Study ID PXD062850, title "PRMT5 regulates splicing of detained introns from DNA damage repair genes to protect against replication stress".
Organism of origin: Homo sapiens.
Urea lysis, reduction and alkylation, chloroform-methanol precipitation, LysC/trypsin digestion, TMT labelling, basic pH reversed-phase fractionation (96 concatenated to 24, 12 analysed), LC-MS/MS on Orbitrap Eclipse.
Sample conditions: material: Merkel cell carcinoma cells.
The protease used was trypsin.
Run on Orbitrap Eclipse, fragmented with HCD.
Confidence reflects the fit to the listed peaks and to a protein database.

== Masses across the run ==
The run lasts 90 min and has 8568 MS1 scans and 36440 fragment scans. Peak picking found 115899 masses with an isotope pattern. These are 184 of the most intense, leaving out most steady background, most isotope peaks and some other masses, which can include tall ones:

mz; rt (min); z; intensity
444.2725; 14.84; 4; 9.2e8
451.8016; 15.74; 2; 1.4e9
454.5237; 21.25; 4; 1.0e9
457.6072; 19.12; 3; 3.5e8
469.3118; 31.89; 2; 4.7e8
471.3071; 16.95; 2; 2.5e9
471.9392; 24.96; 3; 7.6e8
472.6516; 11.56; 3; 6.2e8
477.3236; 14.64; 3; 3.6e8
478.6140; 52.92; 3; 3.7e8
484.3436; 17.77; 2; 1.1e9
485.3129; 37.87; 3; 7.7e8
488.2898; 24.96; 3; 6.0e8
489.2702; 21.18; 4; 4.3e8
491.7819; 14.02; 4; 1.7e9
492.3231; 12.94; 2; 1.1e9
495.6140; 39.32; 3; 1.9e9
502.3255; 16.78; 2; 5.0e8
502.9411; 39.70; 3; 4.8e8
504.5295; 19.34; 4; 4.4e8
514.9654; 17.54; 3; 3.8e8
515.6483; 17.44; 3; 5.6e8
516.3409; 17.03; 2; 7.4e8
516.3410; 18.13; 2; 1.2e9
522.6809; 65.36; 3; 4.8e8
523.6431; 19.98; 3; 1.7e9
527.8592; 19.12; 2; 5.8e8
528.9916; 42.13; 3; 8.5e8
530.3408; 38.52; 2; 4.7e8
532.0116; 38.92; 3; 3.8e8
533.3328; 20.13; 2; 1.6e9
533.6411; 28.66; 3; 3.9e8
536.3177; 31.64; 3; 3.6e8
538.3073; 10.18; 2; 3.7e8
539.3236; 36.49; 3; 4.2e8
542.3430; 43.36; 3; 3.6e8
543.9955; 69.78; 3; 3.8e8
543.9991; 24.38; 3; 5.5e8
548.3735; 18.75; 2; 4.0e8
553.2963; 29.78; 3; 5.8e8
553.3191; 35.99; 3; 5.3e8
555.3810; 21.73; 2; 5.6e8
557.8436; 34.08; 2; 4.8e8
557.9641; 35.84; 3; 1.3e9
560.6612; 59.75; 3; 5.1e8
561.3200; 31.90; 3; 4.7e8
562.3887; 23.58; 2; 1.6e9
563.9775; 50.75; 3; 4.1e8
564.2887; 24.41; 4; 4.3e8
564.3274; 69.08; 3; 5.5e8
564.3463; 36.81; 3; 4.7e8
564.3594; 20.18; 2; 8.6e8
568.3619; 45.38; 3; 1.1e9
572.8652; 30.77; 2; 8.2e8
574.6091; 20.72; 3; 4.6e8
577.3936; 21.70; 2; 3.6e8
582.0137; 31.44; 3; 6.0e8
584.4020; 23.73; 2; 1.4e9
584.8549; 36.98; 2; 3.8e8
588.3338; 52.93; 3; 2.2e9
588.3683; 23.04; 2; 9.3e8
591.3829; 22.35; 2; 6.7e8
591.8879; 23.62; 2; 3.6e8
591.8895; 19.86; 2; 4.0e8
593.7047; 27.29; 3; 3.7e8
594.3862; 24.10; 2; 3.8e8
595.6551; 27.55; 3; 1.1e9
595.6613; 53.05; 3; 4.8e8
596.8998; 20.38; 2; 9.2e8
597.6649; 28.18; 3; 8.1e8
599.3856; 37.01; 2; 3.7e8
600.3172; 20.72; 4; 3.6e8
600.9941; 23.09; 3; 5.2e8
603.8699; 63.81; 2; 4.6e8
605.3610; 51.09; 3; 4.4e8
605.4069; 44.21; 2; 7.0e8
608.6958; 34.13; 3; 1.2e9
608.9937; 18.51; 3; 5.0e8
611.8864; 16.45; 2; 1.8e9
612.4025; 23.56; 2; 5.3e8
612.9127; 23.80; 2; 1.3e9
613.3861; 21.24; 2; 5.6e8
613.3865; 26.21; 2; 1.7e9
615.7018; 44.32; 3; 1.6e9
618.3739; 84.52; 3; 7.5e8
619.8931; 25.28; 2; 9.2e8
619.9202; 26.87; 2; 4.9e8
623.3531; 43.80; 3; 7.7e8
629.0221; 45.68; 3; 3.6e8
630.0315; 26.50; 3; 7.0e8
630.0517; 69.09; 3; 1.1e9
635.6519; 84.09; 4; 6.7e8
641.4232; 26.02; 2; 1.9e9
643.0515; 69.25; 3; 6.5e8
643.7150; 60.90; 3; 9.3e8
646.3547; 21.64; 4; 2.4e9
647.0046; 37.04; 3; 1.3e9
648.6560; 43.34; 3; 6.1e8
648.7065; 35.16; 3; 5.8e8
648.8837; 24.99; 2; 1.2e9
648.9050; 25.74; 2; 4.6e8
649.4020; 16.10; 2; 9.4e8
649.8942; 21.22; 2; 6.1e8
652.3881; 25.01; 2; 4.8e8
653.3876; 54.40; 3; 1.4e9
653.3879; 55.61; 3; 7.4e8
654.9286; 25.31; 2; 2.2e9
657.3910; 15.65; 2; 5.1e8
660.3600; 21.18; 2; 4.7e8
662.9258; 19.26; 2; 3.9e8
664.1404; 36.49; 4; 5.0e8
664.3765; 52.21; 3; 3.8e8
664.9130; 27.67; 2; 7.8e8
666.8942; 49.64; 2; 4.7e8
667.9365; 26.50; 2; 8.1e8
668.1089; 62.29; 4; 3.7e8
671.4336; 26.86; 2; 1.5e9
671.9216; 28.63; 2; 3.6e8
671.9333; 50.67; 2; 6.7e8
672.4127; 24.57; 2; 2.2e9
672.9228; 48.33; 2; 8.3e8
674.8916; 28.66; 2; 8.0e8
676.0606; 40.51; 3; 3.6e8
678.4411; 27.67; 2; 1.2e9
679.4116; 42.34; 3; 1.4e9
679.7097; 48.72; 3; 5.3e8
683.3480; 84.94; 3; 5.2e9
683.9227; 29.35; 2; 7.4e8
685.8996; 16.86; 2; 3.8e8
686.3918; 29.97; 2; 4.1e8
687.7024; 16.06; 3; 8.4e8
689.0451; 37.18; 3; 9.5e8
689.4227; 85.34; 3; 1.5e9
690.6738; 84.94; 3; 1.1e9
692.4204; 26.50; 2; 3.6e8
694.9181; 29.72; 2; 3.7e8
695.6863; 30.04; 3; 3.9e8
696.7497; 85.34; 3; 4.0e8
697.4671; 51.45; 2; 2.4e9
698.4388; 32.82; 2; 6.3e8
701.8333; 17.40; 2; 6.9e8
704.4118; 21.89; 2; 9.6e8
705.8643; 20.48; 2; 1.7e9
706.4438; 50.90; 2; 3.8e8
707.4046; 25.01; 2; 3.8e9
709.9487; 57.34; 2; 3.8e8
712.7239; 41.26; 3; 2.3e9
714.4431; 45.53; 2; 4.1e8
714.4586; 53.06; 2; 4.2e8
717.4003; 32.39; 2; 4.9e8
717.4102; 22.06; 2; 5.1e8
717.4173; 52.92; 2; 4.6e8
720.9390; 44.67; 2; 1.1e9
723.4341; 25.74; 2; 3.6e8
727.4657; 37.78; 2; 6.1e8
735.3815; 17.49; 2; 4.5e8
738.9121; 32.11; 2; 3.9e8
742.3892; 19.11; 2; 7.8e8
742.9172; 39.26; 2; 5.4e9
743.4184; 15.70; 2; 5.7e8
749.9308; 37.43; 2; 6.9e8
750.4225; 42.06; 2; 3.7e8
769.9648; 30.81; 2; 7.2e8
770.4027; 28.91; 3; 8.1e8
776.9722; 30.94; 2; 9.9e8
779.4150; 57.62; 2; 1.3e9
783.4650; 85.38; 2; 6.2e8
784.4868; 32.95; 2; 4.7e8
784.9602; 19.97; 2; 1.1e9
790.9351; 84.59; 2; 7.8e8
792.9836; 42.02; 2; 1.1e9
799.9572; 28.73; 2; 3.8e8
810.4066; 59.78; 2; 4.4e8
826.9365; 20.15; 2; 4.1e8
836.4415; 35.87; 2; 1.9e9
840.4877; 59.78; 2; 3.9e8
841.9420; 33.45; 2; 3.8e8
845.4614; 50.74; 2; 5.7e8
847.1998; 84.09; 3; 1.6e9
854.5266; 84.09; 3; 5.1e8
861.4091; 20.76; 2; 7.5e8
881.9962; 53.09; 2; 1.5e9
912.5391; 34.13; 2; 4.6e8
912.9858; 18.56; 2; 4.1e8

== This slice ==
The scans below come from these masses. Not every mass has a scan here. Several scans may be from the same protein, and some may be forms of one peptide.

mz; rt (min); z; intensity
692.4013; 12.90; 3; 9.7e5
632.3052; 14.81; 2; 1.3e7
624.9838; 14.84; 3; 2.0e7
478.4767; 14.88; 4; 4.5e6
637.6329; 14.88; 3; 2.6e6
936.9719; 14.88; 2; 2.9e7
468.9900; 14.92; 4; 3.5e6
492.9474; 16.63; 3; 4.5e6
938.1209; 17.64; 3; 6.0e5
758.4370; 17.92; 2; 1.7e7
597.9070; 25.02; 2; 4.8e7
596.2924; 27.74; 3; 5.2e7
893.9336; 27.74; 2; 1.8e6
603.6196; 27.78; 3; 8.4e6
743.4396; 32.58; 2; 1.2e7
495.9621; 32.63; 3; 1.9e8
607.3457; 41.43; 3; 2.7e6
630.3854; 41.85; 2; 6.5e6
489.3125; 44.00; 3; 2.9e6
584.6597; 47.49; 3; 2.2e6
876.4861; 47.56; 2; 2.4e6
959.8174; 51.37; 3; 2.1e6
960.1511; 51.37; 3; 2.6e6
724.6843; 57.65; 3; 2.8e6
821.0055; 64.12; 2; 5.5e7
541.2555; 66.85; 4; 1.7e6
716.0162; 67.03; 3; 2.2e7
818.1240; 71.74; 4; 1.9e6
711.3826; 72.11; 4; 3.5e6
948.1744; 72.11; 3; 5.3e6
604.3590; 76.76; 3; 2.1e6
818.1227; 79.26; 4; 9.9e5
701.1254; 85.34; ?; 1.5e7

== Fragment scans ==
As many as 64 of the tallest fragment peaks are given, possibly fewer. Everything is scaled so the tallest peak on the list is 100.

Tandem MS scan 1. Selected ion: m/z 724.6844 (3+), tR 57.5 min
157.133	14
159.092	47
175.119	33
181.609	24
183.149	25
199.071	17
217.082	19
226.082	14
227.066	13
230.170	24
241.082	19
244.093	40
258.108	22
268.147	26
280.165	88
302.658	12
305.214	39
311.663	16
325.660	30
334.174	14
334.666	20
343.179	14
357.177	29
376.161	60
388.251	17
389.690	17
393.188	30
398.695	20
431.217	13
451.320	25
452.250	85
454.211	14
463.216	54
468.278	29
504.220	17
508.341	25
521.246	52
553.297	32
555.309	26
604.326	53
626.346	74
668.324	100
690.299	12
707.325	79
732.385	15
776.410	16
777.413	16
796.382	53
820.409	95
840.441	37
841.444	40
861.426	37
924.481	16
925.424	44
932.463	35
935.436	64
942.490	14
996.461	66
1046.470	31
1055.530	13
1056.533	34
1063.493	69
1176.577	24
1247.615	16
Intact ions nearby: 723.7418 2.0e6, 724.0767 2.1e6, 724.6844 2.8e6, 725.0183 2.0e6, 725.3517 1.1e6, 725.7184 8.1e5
First choice: (tmtpro)-M(ox)TDQEAIQDLWQW(diox)R
Match confidence: 90%
Could also be: n/a
Protein: Nucleophosmin (NPM1, P06748)
Fragment annotation: Imm-W 159.092, y1 175.119, int. TD-H2O 199.071, int. TD 217.082, int. DQ 244.093, int. QE 258.108, whole tag 305.214, int. IQD 357.177, y2-NH3 376.161, y2 393.188, b1 452.250, y3-NH3 504.220, y3 521.246, b2 553.297, b3-CH4SO 604.326, b3 668.324, y4-NH3 690.299, y4 707.325, b4-CH4SO 732.385, b4 796.382, y5 820.409, b5-CH4SO 861.426, b5 925.424, b6-CH4SO 932.463, y6 935.436, b6 996.461, y7-NH3 1046.470, y7 1063.493, y8 1176.577, y9 1247.615

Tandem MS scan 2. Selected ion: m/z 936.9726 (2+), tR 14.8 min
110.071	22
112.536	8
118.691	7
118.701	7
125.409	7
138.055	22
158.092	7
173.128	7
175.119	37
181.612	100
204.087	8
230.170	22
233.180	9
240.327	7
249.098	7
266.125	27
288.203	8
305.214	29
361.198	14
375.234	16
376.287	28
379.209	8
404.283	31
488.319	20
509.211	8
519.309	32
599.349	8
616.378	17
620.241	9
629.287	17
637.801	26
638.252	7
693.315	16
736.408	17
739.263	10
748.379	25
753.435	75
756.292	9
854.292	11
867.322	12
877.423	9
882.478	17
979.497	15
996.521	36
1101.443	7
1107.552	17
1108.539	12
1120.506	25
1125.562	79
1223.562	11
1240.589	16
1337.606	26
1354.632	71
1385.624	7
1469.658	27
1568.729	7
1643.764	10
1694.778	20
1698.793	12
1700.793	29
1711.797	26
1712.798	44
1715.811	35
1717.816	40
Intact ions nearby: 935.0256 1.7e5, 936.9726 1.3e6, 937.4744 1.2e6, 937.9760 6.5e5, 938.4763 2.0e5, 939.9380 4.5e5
First choice: (tmtpro)-VDNDENEHQLSLR
Match confidence: 99%
Could also be: n/a
Protein: Nucleophosmin (NPM1, P06748)
Fragment annotation: Imm-H 110.071, y1-NH3 158.092, y1 175.119, int. HQ 266.125, y2 288.203, whole tag 305.214, y3 375.234, a1 376.287, int. HQL 379.209, b1 404.283, y4 488.319, int. NEHQ 509.211, b2 519.309, y5-NH3 599.349, y5 616.378, b8++ 629.287, b9++ 693.315, y6-NH3 736.408, b4 748.379, y6 753.435, b5 877.423, y7 882.478, y8-NH3 979.497, y8 996.521, y9-H2O 1107.552, y9-NH3 1108.539, b7 1120.506, y9 1125.562, y10-NH3 1223.562, y10 1240.589, y11-NH3 1337.606, y11 1354.632, b9 1385.624, y12 1469.658

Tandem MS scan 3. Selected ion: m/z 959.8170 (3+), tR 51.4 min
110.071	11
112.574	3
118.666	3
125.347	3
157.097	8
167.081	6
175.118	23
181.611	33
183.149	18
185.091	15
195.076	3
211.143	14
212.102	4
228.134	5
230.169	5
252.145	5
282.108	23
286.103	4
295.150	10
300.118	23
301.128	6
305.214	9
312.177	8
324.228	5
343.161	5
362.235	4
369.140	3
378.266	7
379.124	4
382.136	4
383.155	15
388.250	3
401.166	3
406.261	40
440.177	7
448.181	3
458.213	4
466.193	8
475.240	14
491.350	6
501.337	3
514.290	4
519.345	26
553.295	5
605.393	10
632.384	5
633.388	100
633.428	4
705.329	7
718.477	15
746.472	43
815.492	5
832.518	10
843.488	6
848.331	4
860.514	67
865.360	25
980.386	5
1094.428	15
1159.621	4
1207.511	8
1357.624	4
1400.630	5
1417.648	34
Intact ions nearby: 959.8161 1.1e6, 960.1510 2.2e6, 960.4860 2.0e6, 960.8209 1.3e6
First choice: (tmtpro)-TININPSDTTVPLLNDC(cam)TEYHR
Match confidence: 99%
Could also be: n/a
Protein: E3 ubiquitin-protein ligase HERC2 (HERC2, O95714)
Fragment annotation: Imm-H 110.071, int. PS-CO 157.097, int. PS-H2O 167.081, y1 175.118, int. PL-CO 183.149, int. PS 185.091, int. PL 211.143, int. NP 212.102, int. IN 228.134, int. PSD-H2O 282.108, y2-NH3 295.150, int. PSD 300.118, int. YH 301.128, whole tag 305.214, y2 312.177, int. PLL 324.228, int. LND 343.161, a1 378.266, int. PSDT 401.166, b1 406.261, y3-NH3 458.213, y3 475.240, a2 491.350, b2-H2O 501.337, b2 519.345, int. PLLND 553.295, a3 605.393, b3 633.388, y5 705.329, a4 718.477, b4 746.472, a5 832.518, b5-NH3 843.488, y6-NH3 848.331, b5 860.514, y6 865.360, y7 980.386, y8 1094.428, b8 1159.621, y9 1207.511, y11-NH3 1400.630, y11 1417.648

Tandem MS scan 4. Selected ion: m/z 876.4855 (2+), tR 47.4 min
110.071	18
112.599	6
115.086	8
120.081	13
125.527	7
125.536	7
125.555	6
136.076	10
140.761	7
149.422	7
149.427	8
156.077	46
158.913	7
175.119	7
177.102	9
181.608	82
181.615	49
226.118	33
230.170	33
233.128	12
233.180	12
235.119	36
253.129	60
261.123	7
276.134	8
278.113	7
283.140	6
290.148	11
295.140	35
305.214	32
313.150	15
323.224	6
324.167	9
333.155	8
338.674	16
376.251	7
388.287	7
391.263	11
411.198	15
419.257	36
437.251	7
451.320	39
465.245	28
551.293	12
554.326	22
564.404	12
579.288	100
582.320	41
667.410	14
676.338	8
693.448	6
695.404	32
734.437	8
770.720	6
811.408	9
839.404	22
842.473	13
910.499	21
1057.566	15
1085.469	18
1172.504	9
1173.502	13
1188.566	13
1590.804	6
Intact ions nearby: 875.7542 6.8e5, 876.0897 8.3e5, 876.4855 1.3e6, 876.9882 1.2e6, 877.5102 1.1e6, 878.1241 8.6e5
First choice: (tmtpro)-NYLFGC(cam)ELK(tmtpro)
Match confidence: 99%
Could also be: n/a
Protein: Nucleophosmin (NPM1, P06748)
Fragment annotation: Imm-F 120.081, Imm-Y 136.076, whole tag 305.214, a1 391.263, b1 419.257, y1 451.320, a2 554.326, y2 564.404, b2 582.320, a3 667.410, y3 693.448, b3 695.404, b4 842.473, y5 910.499, y6 1057.566, b7 1188.566

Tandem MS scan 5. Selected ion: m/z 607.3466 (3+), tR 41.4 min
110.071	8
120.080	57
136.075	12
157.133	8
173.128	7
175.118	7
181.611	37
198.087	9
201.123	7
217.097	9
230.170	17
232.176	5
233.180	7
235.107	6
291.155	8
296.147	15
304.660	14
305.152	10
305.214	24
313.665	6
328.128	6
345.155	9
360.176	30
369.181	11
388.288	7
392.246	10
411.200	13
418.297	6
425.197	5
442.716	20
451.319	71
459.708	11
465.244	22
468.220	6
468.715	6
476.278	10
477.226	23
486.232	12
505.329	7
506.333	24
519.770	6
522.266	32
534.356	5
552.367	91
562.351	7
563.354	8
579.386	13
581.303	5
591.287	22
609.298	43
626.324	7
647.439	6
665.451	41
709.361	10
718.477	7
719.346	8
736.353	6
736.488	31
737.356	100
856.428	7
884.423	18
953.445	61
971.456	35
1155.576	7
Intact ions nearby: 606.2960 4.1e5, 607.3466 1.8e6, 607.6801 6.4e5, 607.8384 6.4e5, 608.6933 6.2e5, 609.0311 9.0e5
First choice: (tmtpro)-C(cam)GSQFSIALTK(tmtpro)
Match confidence: 99%
Could also be: n/a
Protein: E3 ubiquitin-protein ligase HERC2 (HERC2, O95714)
Fragment annotation: Imm-F 120.080, int. SI-CO 173.128, int. SI 201.123, int. FS-H2O 217.097, int. FS 235.107, whole tag 305.214, y1 451.319, b1 465.244, b2 522.266, y2-H2O 534.356, y2 552.367, a3 581.303, b3-H2O 591.287, b3 609.298, y3-H2O 647.439, y3 665.451, a4 709.361, y4-H2O 718.477, b4-H2O 719.346, y4 736.488, b4 737.356, a5 856.428, b5 884.423, b6-H2O 953.445, b6 971.456, b8 1155.576

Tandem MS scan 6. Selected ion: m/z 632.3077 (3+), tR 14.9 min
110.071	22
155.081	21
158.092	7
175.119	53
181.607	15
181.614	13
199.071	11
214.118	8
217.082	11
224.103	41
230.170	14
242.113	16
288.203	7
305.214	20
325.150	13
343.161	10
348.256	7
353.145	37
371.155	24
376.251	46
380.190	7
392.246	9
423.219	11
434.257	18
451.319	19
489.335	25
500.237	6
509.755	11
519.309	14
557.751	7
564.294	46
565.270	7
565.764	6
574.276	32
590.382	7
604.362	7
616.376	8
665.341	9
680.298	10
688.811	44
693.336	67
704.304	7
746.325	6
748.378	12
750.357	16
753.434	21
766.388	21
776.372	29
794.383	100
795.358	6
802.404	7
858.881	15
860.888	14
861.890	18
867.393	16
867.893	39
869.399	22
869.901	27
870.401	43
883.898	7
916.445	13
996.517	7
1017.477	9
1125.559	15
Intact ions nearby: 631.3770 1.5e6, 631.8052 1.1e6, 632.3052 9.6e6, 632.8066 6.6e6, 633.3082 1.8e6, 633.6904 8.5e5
Against scan 2, this peptide measures about 21.97 Da heavier. Recurring here: that scan's b2, b4, y1, y2, y5, y6 and y8. Moved by the same mass, divided by the ion's charge: that scan's b9++ to 704.304.
First choice: (tmtpro)-VDNDENEHQLSLR, carrying a sodium ion in place of a proton (+21.982 Da) at an undetermined site
Match confidence: 90%
Could also be: n/a
Protein: Nucleophosmin (NPM1, P06748)
Fragment annotation: Imm-H 110.071, y1-NH3 158.092, y1 175.119, y2 288.203, whole tag 305.214, b2 519.309, y9-H2O++ 565.270, y9-NH3++ 565.764, y9++ 574.276, y5 616.376, y11-NH3++ 680.298, y11++ 688.811, b9++ 704.304, y12++ 746.325, b4 748.378, y6 753.434, b11-H2O++ 795.358, y8 996.517

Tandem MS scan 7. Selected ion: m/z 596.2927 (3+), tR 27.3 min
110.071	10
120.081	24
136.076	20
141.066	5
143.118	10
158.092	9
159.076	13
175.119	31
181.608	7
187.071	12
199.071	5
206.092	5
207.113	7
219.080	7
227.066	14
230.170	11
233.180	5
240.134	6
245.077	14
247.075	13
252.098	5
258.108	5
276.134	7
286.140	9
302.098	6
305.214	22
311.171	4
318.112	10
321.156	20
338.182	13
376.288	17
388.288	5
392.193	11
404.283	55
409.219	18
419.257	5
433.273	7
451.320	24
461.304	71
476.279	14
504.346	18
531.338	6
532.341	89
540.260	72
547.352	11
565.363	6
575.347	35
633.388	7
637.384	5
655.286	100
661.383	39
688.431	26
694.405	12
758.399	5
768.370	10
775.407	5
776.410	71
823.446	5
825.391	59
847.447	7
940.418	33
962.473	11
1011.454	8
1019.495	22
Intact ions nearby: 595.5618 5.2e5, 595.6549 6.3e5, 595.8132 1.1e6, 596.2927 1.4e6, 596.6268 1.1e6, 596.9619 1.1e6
First choice: (tmtpro)-VGAEDADGIDMAYR
Match confidence: 99%
Could also be: n/a
Protein: Alanine--tRNA ligase, cytoplasmic (AARS1, P49588)
Fragment annotation: Imm-Y 136.076, y1-NH3 158.092, int. DA-CO 159.076, y1 175.119, int. DA 187.071, int. DM-CO 219.080, int. ED-H2O 227.066, int. ED 245.077, int. DM 247.075, int. GAE 258.108, int. DGI 286.140, int. DAD 302.098, whole tag 305.214, int. DMA 318.112, y2-NH3 321.156, y2 338.182, a1 376.288, y3-NH3 392.193, b1 404.283, y3 409.219, b2 461.304, a3 504.346, b3 532.341, y4 540.260, a4 633.388, y5 655.286, b4 661.383, b5-H2O 758.399, y6 768.370, b5 776.410, y7 825.391, b6 847.447, y8 940.418, b7 962.473, y9 1011.454, b8 1019.495
Probably mixed in: (tmtpro)-NGVIFQEGGEK(tmtpro)/3 at m/z 596.00, with y1 451.320, b2 476.279, b3 575.347, y3 637.384, b4 688.431, y4 694.405, y5 823.446

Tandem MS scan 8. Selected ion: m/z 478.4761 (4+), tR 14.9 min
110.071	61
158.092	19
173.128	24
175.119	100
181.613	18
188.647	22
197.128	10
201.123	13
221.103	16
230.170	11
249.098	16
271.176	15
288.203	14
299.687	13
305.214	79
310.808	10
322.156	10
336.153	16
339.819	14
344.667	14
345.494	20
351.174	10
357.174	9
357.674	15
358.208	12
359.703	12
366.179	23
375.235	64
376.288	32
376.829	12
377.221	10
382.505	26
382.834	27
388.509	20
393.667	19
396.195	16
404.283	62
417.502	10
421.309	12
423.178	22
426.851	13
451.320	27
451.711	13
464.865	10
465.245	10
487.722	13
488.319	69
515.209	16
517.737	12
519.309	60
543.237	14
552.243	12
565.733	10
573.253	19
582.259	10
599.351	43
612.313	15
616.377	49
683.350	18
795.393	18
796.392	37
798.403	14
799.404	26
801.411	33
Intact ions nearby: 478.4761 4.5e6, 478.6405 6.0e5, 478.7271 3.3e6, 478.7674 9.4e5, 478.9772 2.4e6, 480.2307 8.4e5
Compared with scan 2, this peptide measures about 37.94 Da heavier. Shared peaks include scan 2's b1, b2, y1, y2, y3, y4 and y5.
First choice: (tmtpro)-VDNDENEHQLSLR plus a calcium ion in place of two protons (+37.947 Da), site not determined
Match confidence: 90%
Could also be: n/a
Protein: Nucleophosmin (NPM1, P06748)
Fragment annotation: Imm-H 110.071, y1-NH3 158.092, int. LS-CO 173.128, y1 175.119, int. LS 201.123, y2-NH3 271.176, y2 288.203, y5-H2O++ 299.687, whole tag 305.214, y8+++ 345.494, y3-NH3 358.208, y3 375.235, a1 376.288, y6++ 377.221, y9+++ 388.509, b1 404.283, y10+++ 426.851, y7-H2O++ 451.711, y11+++ 464.865, y4 488.319, y8++ 517.737, b2 519.309, y9-H2O++ 573.253, y9++ 582.259, y5-NH3 599.351, y5 616.377

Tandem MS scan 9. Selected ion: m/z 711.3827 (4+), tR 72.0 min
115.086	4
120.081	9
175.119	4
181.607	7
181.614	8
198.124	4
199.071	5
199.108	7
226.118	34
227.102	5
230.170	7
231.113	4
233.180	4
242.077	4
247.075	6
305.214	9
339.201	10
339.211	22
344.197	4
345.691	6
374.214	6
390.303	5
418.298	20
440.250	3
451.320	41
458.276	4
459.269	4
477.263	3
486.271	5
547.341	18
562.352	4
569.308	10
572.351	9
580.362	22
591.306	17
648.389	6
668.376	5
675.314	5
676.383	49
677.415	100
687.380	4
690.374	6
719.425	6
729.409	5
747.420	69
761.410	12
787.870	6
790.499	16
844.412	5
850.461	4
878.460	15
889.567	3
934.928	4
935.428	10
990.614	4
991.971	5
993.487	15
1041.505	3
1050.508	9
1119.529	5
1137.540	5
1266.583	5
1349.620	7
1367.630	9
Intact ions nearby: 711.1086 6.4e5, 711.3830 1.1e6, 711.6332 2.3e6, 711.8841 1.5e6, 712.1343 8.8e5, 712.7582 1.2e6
First choice: (tmtpro)-IEEAMDGSETPQLFTVLPEK(tmtpro)
Match confidence: 99%
Could also be: n/a
Protein: Splicing factor 3B subunit 2 (SF3B2, Q13435)
Fragment annotation: Imm-F 120.081, int. PQ-CO 198.124, int. TP 199.108, int. PQ 226.118, int. PE 227.102, int. MD 247.075, whole tag 305.214, int. PQL 339.201, y3++ 339.211, a1 390.303, b1 418.298, int. TPQL 440.250, y1 451.320, int. PQLF 486.271, b2 547.341, y2-H2O 562.352, y2 580.362, a3 648.389, b3 676.383, y3 677.415, a4 719.425, b4-H2O 729.409, b4 747.420, y4 790.499, a5 850.461, b5 878.460, y5 889.567, y6 990.614, b6 993.487, b7 1050.508, b8-H2O 1119.529, b8 1137.540, b9 1266.583, b10-H2O 1349.620, b10 1367.630

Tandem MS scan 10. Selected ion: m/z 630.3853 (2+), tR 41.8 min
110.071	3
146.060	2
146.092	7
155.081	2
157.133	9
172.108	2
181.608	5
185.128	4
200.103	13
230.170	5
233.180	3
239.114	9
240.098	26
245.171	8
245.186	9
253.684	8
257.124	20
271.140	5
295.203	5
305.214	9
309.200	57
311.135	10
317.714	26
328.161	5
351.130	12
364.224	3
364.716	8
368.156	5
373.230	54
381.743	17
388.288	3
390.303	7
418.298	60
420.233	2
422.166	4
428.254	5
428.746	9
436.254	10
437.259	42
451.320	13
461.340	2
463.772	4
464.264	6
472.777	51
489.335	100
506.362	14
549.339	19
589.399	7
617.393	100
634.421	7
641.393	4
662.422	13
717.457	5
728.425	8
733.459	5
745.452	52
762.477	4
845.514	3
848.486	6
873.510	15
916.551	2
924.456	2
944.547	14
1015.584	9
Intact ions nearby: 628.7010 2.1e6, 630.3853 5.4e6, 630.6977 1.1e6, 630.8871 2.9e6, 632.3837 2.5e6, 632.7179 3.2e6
First choice: (tmtpro)-LAQQQAALL
Match confidence: 99%
Could also be: n/a
Protein: Splicing factor 3B subunit 2 (SF3B2, Q13435)
Fragment annotation: int. AL-CO 157.133, int. AQ-CO 172.108, int. AL 185.128, int. AQ 200.103, y2 245.186, int. QQ 257.124, int. QAA 271.140, whole tag 305.214, int. AQQ 328.161, a1 390.303, b1 418.298, a2 461.340, b2 489.335, a3 589.399, b3 617.393, a4 717.457, b4-NH3 728.425, b4 745.452, a5 845.514, b5 873.510, a6 916.551, b6 944.547, b7 1015.584

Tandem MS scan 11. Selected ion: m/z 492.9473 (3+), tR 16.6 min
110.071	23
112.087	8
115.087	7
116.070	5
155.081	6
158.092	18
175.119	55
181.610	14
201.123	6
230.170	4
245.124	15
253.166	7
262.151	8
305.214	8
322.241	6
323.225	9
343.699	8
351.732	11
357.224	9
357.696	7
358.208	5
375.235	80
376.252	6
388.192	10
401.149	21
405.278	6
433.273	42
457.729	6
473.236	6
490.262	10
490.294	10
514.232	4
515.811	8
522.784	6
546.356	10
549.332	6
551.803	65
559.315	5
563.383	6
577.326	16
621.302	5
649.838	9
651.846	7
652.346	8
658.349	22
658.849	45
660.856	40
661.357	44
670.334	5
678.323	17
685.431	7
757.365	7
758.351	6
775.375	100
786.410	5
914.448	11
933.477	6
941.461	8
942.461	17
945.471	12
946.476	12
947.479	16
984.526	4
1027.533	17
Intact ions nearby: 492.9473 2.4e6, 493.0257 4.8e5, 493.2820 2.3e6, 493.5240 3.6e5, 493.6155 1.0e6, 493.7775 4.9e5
First choice: (tmtpro)-QLRPGMDLSR
Match confidence: 99%
Could also be: n/a
Protein: Oxysterol-binding protein-related protein 5 (OSBPL5, Q9H0X9)
Fragment annotation: Imm-R-NH3 112.087, int. PG 155.081, y1-NH3 158.092, y1 175.119, int. LS 201.123, y2-NH3 245.124, y2 262.151, whole tag 305.214, b3++ 351.732, y3-H2O 357.224, y3-NH3 358.208, y3 375.235, y7++ 388.192, int. PGMD 401.149, a1 405.278, b1 433.273, y8-NH3++ 457.729, y4-NH3 473.236, y4 490.262, int. PGMDL 514.232, y9++ 522.784, b2 546.356, b7++ 551.803, y5 621.302, y6 678.323, b3-NH3 685.431, y7-H2O 757.365, y7-NH3 758.351, y7 775.375, y8-NH3 914.448, y9-NH3 1027.533

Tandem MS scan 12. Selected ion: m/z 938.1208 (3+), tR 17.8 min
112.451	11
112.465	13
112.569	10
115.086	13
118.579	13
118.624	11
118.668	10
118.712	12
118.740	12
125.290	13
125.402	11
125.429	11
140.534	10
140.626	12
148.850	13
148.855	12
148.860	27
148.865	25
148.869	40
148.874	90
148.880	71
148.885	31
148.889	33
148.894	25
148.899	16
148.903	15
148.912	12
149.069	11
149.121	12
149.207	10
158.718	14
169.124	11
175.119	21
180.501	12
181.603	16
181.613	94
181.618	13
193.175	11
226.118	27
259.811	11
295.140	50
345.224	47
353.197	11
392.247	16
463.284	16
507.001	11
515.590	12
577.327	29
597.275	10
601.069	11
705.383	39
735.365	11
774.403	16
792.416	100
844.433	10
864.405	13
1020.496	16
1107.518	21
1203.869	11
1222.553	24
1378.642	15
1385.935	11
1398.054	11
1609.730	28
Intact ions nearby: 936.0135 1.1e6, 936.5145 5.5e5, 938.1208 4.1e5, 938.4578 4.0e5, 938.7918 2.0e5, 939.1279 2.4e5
First choice: (tmtpro)-SANQSPQSVGSSGVDSGVESTSDGLR
Match confidence: 99%
Could also be: n/a
Protein: Phosphatidate phosphatase LPIN1 (LPIN1, Q14693)
Fragment annotation: y1 175.119, y3 345.224, b1 392.247, b2 463.284, b3 577.327, b4 705.383, y7 735.365, b5-H2O 774.403, b5 792.416, y8 864.405, y10 1020.496, y11 1107.518, y12 1222.553, y14 1378.642, y17 1609.730

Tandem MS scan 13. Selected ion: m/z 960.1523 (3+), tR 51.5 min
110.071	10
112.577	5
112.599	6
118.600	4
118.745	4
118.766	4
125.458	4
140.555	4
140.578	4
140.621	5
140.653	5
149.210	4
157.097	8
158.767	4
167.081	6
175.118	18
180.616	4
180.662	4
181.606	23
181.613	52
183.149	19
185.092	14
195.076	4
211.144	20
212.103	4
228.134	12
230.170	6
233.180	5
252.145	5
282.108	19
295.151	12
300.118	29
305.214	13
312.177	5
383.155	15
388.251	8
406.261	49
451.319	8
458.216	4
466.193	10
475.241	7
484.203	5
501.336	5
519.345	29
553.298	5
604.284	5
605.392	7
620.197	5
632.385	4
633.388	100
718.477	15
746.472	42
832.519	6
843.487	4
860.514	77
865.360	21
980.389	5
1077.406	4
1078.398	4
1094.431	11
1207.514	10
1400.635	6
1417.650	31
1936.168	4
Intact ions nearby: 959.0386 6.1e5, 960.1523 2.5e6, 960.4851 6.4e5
First choice: (tmtpro)-TININPSDTTVPLLNDC(cam)TEYHR selected as M+1
Match confidence: 99%
Could also be: n/a
Protein: E3 ubiquitin-protein ligase HERC2 (HERC2, O95714)
Fragment annotation: Imm-H 110.071, int. PS-CO 157.097, int. PS-H2O 167.081, y1 175.118, int. PL-CO 183.149, int. PS 185.092, int. PL 211.144, int. NP 212.103, int. IN 228.134, int. PSD-H2O 282.108, y2-NH3 295.151, int. PSD 300.118, whole tag 305.214, y2 312.177, b1 406.261, y3-NH3 458.216, y3 475.241, b2-H2O 501.336, b2 519.345, int. PLLND 553.298, y4 604.284, a3 605.392, b3 633.388, a4 718.477, b4 746.472, a5 832.519, b5-NH3 843.487, b5 860.514, y6 865.360, y7 980.389, y8-NH3 1077.406, y8 1094.431, y9 1207.514, y11-NH3 1400.635, y11 1417.650

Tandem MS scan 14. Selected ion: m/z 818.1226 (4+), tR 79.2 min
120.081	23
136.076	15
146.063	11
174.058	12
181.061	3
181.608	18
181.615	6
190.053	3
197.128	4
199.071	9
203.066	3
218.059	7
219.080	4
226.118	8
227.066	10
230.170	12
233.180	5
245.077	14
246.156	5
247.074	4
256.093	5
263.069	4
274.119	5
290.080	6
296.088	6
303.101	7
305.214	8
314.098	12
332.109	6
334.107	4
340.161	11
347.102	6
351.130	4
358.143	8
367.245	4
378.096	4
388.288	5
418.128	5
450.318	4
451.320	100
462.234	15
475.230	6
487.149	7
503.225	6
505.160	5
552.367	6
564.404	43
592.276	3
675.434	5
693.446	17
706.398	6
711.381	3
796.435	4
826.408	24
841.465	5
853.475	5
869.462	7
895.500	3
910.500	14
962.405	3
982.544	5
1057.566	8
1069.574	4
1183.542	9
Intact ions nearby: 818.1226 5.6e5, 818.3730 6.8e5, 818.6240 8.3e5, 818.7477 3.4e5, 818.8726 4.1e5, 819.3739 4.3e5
First choice: (ac)-MEDSMDM(ox)DMSPLRPQNYLFGC(cam)ELK(tmtpro)
Match confidence: 35%
Could also be: (ac)-MEDSMDMDM(ox)SPLRPQNYLFGC(cam)ELK(tmtpro), probability 35%; (ac)-MEDSM(ox)DMDMSPLRPQNYLFGC(cam)ELK(tmtpro), probability 20%
Protein: Nucleophosmin (NPM1, P06748)
Fragment annotation, taking the likeliest candidate: Imm-F 120.081, Imm-Y 136.076, a1 146.063, b1 174.058, int. DS 203.066, int. GC(cam) 218.059, int. SM 219.080, int. PQ 226.118, int. ED-H2O 227.066, int. ED 245.077, int. MD 247.074, int. DM(ox) 263.069, int. C(cam)E 290.080, b2 303.101, whole tag 305.214, int. EDS-H2O 314.098, int. EDS 332.109, int. DSM 334.107, int. PQN 340.161, int. GC(cam)E 347.102, int. PLR 367.245, int. DM(ox)D 378.096, b3 418.128, y1 451.320, b4-H2O 487.149, int. PQNY 503.225, b4 505.160, y2 564.404, y3-H2O 675.434, y3 693.446, int. PLRPQN 706.398, y4 853.475, y5 910.500, y6 1057.566

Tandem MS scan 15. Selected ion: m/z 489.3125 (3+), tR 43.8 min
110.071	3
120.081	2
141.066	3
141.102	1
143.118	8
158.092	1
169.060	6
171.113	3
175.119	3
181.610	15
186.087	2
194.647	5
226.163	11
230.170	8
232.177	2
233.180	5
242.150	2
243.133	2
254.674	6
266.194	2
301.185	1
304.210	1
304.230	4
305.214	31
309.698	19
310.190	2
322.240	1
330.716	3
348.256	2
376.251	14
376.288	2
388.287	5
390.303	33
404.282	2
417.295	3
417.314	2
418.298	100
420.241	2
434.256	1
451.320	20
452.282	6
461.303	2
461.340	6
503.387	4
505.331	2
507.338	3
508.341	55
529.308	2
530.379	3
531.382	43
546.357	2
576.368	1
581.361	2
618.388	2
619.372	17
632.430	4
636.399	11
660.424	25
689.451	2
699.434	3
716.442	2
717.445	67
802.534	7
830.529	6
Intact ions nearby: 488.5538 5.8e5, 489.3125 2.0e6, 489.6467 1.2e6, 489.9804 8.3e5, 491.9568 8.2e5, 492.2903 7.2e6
First choice: (tmtpro)-LLEGLQGK(tmtpro)
Match confidence: 99%
Could also be: n/a
Protein: E3 ubiquitin-protein ligase HERC2 (HERC2, O95714)
Fragment annotation: int. GL-CO 143.118, int. QG-CO 158.092, int. GL 171.113, int. QG 186.087, y1++ 226.163, int. LQ 242.150, int. LE 243.133, y2++ 254.674, whole tag 305.214, y3-NH3++ 310.190, a1 390.303, b1 418.298, y1 451.320, a2 503.387, y2 508.341, b2 531.382, y3-H2O 618.388, y3-NH3 619.372, a3 632.430, y3 636.399, b3 660.424, a4 689.451, b4-H2O 699.434, b4 717.445, a5 802.534, b5 830.529

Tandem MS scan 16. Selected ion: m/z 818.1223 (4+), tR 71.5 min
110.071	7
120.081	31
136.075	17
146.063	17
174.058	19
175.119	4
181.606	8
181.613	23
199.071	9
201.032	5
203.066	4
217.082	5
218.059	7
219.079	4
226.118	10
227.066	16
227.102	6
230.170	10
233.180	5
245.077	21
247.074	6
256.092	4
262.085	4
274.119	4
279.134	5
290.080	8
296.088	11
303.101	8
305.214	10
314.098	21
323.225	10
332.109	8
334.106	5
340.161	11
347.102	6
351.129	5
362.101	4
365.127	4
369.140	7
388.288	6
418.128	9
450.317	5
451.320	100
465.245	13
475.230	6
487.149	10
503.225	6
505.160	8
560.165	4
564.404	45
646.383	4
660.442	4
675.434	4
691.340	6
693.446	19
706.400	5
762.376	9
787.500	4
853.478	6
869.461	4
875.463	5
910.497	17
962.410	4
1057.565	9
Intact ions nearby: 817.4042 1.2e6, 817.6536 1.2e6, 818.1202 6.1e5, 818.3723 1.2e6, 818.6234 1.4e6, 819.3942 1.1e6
First choice: (ac)-MEDSMDM(ox)DMSPLRPQNYLFGC(cam)ELK(tmtpro)
Match confidence: 35%
Could also be: (ac)-MEDSMDMDM(ox)SPLRPQNYLFGC(cam)ELK(tmtpro), probability 35%; (ac)-MEDSM(ox)DMDMSPLRPQNYLFGC(cam)ELK(tmtpro), probability 20%
Protein: Nucleophosmin (NPM1, P06748)
Fragment annotation, taking the likeliest candidate: Imm-F 120.081, Imm-Y 136.075, a1 146.063, b1 174.058, int. DS 203.066, int. ED-CO 217.082, int. GC(cam) 218.059, int. SM 219.079, int. PQ 226.118, int. ED-H2O 227.066, int. ED 245.077, int. MD 247.074, int. C(cam)E-CO 262.085, int. C(cam)E 290.080, b2 303.101, whole tag 305.214, int. EDS-H2O 314.098, int. EDS 332.109, int. DSM 334.106, int. PQN 340.161, int. GC(cam)E 347.102, int. FGC(cam) 365.127, b3 418.128, y1 451.320, b4-H2O 487.149, int. PQNY 503.225, b4 505.160, y2 564.404, y3-H2O 675.434, y3 693.446, int. PLRPQN 706.400, y4 853.478, y5 910.497, y6 1057.565

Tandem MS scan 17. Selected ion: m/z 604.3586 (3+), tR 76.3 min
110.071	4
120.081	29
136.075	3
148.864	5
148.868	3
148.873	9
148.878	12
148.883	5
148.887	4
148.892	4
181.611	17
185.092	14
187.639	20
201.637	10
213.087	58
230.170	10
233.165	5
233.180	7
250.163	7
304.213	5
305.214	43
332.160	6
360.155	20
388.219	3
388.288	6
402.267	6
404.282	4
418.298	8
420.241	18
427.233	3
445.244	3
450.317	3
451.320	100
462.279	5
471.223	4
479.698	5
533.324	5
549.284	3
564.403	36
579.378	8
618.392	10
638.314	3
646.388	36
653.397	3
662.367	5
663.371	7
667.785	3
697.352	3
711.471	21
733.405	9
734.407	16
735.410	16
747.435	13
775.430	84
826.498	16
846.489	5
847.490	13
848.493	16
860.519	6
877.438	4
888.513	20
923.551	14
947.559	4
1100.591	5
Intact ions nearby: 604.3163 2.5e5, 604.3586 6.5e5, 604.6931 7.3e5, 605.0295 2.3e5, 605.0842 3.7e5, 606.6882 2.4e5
First choice: (tmtpro)-PPFELPDFIK(tmtpro)
Match confidence: 99%
Could also be: n/a
Protein: Splicing factor 3B subunit 2 (SF3B2, Q13435)
Fragment annotation: Imm-F 120.081, int. PD-CO 185.092, int. PD 213.087, whole tag 305.214, int. PDF 360.155, b1 402.267, y1 451.320, y5++ 462.279, y2 564.403, a3 618.392, b3 646.388, y3 711.471, a4 747.435, b4 775.430, y4 826.498, a5 860.519, b5 888.513, y5 923.551, b7 1100.591

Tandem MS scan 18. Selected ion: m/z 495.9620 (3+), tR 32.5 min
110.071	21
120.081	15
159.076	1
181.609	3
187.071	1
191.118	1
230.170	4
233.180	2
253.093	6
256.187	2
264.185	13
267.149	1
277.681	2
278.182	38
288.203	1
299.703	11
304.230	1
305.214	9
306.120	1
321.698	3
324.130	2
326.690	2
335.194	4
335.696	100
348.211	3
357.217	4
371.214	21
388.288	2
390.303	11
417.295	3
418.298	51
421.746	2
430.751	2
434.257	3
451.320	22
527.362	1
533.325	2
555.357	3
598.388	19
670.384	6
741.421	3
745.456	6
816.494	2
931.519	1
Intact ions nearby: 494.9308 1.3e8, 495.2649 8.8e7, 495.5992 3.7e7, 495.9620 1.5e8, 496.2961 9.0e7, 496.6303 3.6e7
First choice: (tmtpro)-LHDAFFK(tmtpro)
Match confidence: 99%
Could also be: n/a
Protein: Splicing factor 3B subunit 2 (SF3B2, Q13435)
Fragment annotation: Imm-H 110.071, Imm-F 120.081, int. DA-CO 159.076, int. DA 187.071, int. HD 253.093, b2++ 278.182, whole tag 305.214, int. HDA 324.130, b3-H2O++ 326.690, b3++ 335.696, b4++ 371.214, a1 390.303, b1 418.298, y1 451.320, a2 527.362, b2 555.357, y2 598.388, b3 670.384, b4 741.421, y3 745.456, y4 816.494, y5 931.519

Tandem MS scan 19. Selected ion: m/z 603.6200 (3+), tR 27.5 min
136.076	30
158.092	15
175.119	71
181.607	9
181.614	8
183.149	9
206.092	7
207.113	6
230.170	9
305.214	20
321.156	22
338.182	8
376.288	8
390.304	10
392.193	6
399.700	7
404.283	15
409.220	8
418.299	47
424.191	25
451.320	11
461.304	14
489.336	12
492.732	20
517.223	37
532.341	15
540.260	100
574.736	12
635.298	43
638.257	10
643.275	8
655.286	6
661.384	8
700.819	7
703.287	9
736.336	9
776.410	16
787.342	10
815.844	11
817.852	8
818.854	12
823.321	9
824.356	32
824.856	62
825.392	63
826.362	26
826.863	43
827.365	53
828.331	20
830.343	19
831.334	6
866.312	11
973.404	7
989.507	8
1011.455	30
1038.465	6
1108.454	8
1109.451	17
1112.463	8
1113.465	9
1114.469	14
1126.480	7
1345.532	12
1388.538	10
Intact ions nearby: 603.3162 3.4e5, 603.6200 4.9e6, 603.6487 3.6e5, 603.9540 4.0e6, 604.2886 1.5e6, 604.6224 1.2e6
Against scan 7, the neutral mass is about 21.98 Da heavier. Shared peaks include that scan's b4, y1, y2, y3, y4, y5, y7 and y9.
First choice: (tmtpro)-VGAEDADGIDMAYR with a sodium ion in place of a proton (+21.982 Da) (unlocalised)
Match confidence: 90%
Could also be: n/a
Protein: Alanine--tRNA ligase, cytoplasmic (AARS1, P49588)
Fragment annotation: Imm-Y 136.076, y1-NH3 158.092, y1 175.119, whole tag 305.214, y2-NH3 321.156, y2 338.182, a1 376.288, y3-NH3 392.193, b1 404.283, y3 409.220, b2 461.304, b3 532.341, y4 540.260, y10++ 574.736, y5-NH3 638.257, y5 655.286, b4 661.384, y13++ 703.287, y7 825.392, y9 1011.455, y13-NH3 1388.538

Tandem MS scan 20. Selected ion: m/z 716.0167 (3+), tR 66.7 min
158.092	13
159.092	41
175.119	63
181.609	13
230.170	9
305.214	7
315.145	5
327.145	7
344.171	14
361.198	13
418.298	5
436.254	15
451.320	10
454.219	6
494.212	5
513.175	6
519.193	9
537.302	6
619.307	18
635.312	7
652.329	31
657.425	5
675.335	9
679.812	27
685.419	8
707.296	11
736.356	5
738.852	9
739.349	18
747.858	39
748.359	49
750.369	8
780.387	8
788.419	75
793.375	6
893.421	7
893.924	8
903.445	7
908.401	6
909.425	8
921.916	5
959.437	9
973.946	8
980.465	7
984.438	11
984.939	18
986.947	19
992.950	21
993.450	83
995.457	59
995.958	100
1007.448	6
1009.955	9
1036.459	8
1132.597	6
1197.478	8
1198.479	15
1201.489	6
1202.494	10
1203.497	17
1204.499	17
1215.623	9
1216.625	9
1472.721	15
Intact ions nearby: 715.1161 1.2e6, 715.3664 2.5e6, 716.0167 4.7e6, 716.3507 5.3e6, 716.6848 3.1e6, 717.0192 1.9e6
First choice: unidentified

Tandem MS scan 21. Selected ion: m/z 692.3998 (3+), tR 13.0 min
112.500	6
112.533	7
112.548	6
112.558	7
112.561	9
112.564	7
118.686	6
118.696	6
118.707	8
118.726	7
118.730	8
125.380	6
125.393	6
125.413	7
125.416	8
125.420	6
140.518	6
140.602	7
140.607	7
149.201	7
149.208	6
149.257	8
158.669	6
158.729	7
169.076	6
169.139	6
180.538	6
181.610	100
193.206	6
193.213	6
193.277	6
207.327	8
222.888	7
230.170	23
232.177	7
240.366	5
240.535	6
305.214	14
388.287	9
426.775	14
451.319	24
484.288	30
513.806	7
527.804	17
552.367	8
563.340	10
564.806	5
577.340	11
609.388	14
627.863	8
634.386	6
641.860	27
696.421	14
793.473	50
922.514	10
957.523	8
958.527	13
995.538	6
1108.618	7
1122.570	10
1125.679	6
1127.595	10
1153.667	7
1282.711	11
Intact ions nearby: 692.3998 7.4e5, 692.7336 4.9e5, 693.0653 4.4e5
First choice: (tmtpro)-K(tmtpro)DDSVEPSGTK(tmtpro)
Match confidence: 99%
Could also be: n/a
Protein: E3 ubiquitin-protein ligase HERC2 (HERC2, O95714)
Fragment annotation: whole tag 305.214, b2++ 426.775, y1 451.319, b3++ 484.288, b4++ 527.804, y2 552.367, b5++ 577.340, y3 609.388, b6++ 641.860, y4 696.421, y5 793.473, y6 922.514, y8 1108.618, a5 1125.679, b5 1153.667, b6 1282.711

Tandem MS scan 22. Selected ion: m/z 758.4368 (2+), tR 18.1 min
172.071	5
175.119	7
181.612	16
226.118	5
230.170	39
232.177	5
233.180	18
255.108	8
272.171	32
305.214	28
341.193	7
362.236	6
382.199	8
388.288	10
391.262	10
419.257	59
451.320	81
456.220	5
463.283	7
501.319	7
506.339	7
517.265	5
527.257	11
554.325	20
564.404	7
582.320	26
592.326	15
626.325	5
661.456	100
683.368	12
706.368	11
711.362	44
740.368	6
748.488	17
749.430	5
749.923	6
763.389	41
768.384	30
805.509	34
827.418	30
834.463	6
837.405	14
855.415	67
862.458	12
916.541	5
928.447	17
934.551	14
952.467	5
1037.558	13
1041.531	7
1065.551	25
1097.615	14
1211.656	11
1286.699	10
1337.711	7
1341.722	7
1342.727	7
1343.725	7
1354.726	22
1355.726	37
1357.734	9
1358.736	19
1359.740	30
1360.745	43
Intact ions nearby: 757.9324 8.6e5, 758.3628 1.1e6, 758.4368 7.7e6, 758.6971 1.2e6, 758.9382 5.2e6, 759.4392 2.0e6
First choice: (tmtpro)-NYEGSPIK(tmtpro)
Match confidence: 99%
Could also be: n/a
Protein: Nucleophosmin (NPM1, P06748)
Fragment annotation: whole tag 305.214, a1 391.262, b1 419.257, y1 451.320, a2 554.325, y2 564.404, b2 582.320, y3 661.456, a3 683.368, b3 711.362, y4 748.488, parent-H2O++ 749.430, parent-NH3++ 749.923, b4 768.384, y5 805.509, a5 827.418, b5-H2O 837.405, b5 855.415, y6-H2O 916.541, y6 934.551, b6 952.467, a7 1037.558, b7 1065.551, y7 1097.615

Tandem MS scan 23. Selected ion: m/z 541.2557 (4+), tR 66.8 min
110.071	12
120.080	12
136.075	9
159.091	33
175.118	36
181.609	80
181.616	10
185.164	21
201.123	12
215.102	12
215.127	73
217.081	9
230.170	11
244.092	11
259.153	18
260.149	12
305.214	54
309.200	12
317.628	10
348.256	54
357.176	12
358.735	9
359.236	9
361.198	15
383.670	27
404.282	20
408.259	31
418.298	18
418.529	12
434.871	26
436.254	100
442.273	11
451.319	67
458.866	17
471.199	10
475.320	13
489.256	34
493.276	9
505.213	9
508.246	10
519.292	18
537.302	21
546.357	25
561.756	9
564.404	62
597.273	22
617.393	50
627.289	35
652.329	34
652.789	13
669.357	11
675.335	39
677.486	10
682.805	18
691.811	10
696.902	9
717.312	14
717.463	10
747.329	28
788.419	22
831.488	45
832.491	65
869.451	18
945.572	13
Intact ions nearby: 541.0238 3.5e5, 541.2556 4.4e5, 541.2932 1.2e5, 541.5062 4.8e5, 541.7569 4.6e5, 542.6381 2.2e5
First choice: (tmtpro)-MTDQEAIQDLWQWR and a calcium ion in place of two protons (+37.947 Da), position not fixed by the fragments
Match confidence: 90%
Could also be: n/a
Protein: Nucleophosmin (NPM1, P06748)
Fragment annotation: Imm-W 159.091, y1 175.118, whole tag 305.214, y2 361.198, a1 408.259, b1 436.254, y6++ 471.199, y3 489.256, b2-H2O 519.292, b2 537.302, y9++ 627.289, b3 652.329, y4 675.335, y10-H2O++ 682.805, y10++ 691.811, y11-NH3++ 747.329, y5 788.419

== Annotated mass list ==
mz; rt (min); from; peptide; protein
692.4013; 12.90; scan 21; (tmtpro)-K(tmtpro)DDSVEPSGTK(tmtpro); HERC2
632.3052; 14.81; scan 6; (tmtpro)-VDNDENEHQLSLR with a sodium ion in place of a proton (+21.982 Da); the site is not settled; NPM1
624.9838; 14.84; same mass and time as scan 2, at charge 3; (tmtpro)-VDNDENEHQLSLR; NPM1
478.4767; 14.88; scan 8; (tmtpro)-VDNDENEHQLSLR and a calcium ion in place of two protons (+37.947 Da), position not fixed by the fragments; NPM1
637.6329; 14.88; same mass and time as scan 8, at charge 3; (tmtpro)-VDNDENEHQLSLR + a calcium ion in place of two protons (+37.947 Da) (site open); NPM1
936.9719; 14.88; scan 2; (tmtpro)-VDNDENEHQLSLR; NPM1
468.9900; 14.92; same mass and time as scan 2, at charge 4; (tmtpro)-VDNDENEHQLSLR; NPM1
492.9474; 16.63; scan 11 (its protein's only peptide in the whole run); (tmtpro)-QLRPGMDLSR; OSBPL5 (rests on one peptide)
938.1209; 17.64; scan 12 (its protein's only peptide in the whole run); (tmtpro)-SANQSPQSVGSSGVDSGVESTSDGLR; LPIN1 (rests on one peptide)
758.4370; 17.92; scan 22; (tmtpro)-NYEGSPIK(tmtpro); NPM1
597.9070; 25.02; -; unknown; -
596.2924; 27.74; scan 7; (tmtpro)-VGAEDADGIDMAYR; AARS1
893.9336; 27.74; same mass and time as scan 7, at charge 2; (tmtpro)-VGAEDADGIDMAYR; AARS1
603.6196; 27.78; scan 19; (tmtpro)-VGAEDADGIDMAYR with a sodium ion in place of a proton (+21.982 Da); the site is not settled; AARS1
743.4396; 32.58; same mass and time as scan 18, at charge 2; (tmtpro)-LHDAFFK(tmtpro); SF3B2
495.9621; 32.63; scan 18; (tmtpro)-LHDAFFK(tmtpro); SF3B2
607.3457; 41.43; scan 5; (tmtpro)-C(cam)GSQFSIALTK(tmtpro); HERC2
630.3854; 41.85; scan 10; (tmtpro)-LAQQQAALL; SF3B2
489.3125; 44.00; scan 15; (tmtpro)-LLEGLQGK(tmtpro); HERC2
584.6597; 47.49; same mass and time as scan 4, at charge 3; (tmtpro)-NYLFGC(cam)ELK(tmtpro); NPM1
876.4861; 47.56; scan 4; (tmtpro)-NYLFGC(cam)ELK(tmtpro); NPM1
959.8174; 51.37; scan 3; (tmtpro)-TININPSDTTVPLLNDC(cam)TEYHR; HERC2
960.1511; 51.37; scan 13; (tmtpro)-TININPSDTTVPLLNDC(cam)TEYHR selected as M+1; HERC2
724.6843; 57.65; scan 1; (tmtpro)-M(ox)TDQEAIQDLWQW(diox)R; NPM1
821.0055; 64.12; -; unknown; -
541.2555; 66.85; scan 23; (tmtpro)-MTDQEAIQDLWQWR, carrying a calcium ion in place of two protons (+37.947 Da) at an undetermined site; NPM1
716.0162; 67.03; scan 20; unknown; -
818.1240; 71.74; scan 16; (ac)-MEDSMDM(ox)DMSPLRPQNYLFGC(cam)ELK(tmtpro) (site uncertain); NPM1
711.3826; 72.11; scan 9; (tmtpro)-IEEAMDGSETPQLFTVLPEK(tmtpro); SF3B2
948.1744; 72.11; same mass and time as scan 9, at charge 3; (tmtpro)-IEEAMDGSETPQLFTVLPEK(tmtpro); SF3B2
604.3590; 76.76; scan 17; (tmtpro)-PPFELPDFIK(tmtpro); SF3B2
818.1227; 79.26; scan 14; (ac)-MEDSMDM(ox)DMSPLRPQNYLFGC(cam)ELK(tmtpro) (site uncertain); NPM1
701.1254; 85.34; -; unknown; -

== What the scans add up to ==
- Scans 1, 2, 4, 6, 8, 14, 16, 22 and 23: 5 peptides of Nucleophosmin (NPM1, P06748). These scans cover residues 1-24, 33-45, 66-73 and 278-291 of its 294 residues.
- Scans 3, 5, 13, 15 and 21: 4 peptides of E3 ubiquitin-protein ligase HERC2 (HERC2, O95714). These scans cover residues 62-72, 664-674, 702-709 and 2865-2886 of its 4834 residues.
- Scans 9, 10, 17 and 18: 4 peptides of Splicing factor 3B subunit 2 (SF3B2, Q13435). These scans cover residues 149-157, 520-529, 571-577 and 771-790 of its 895 residues.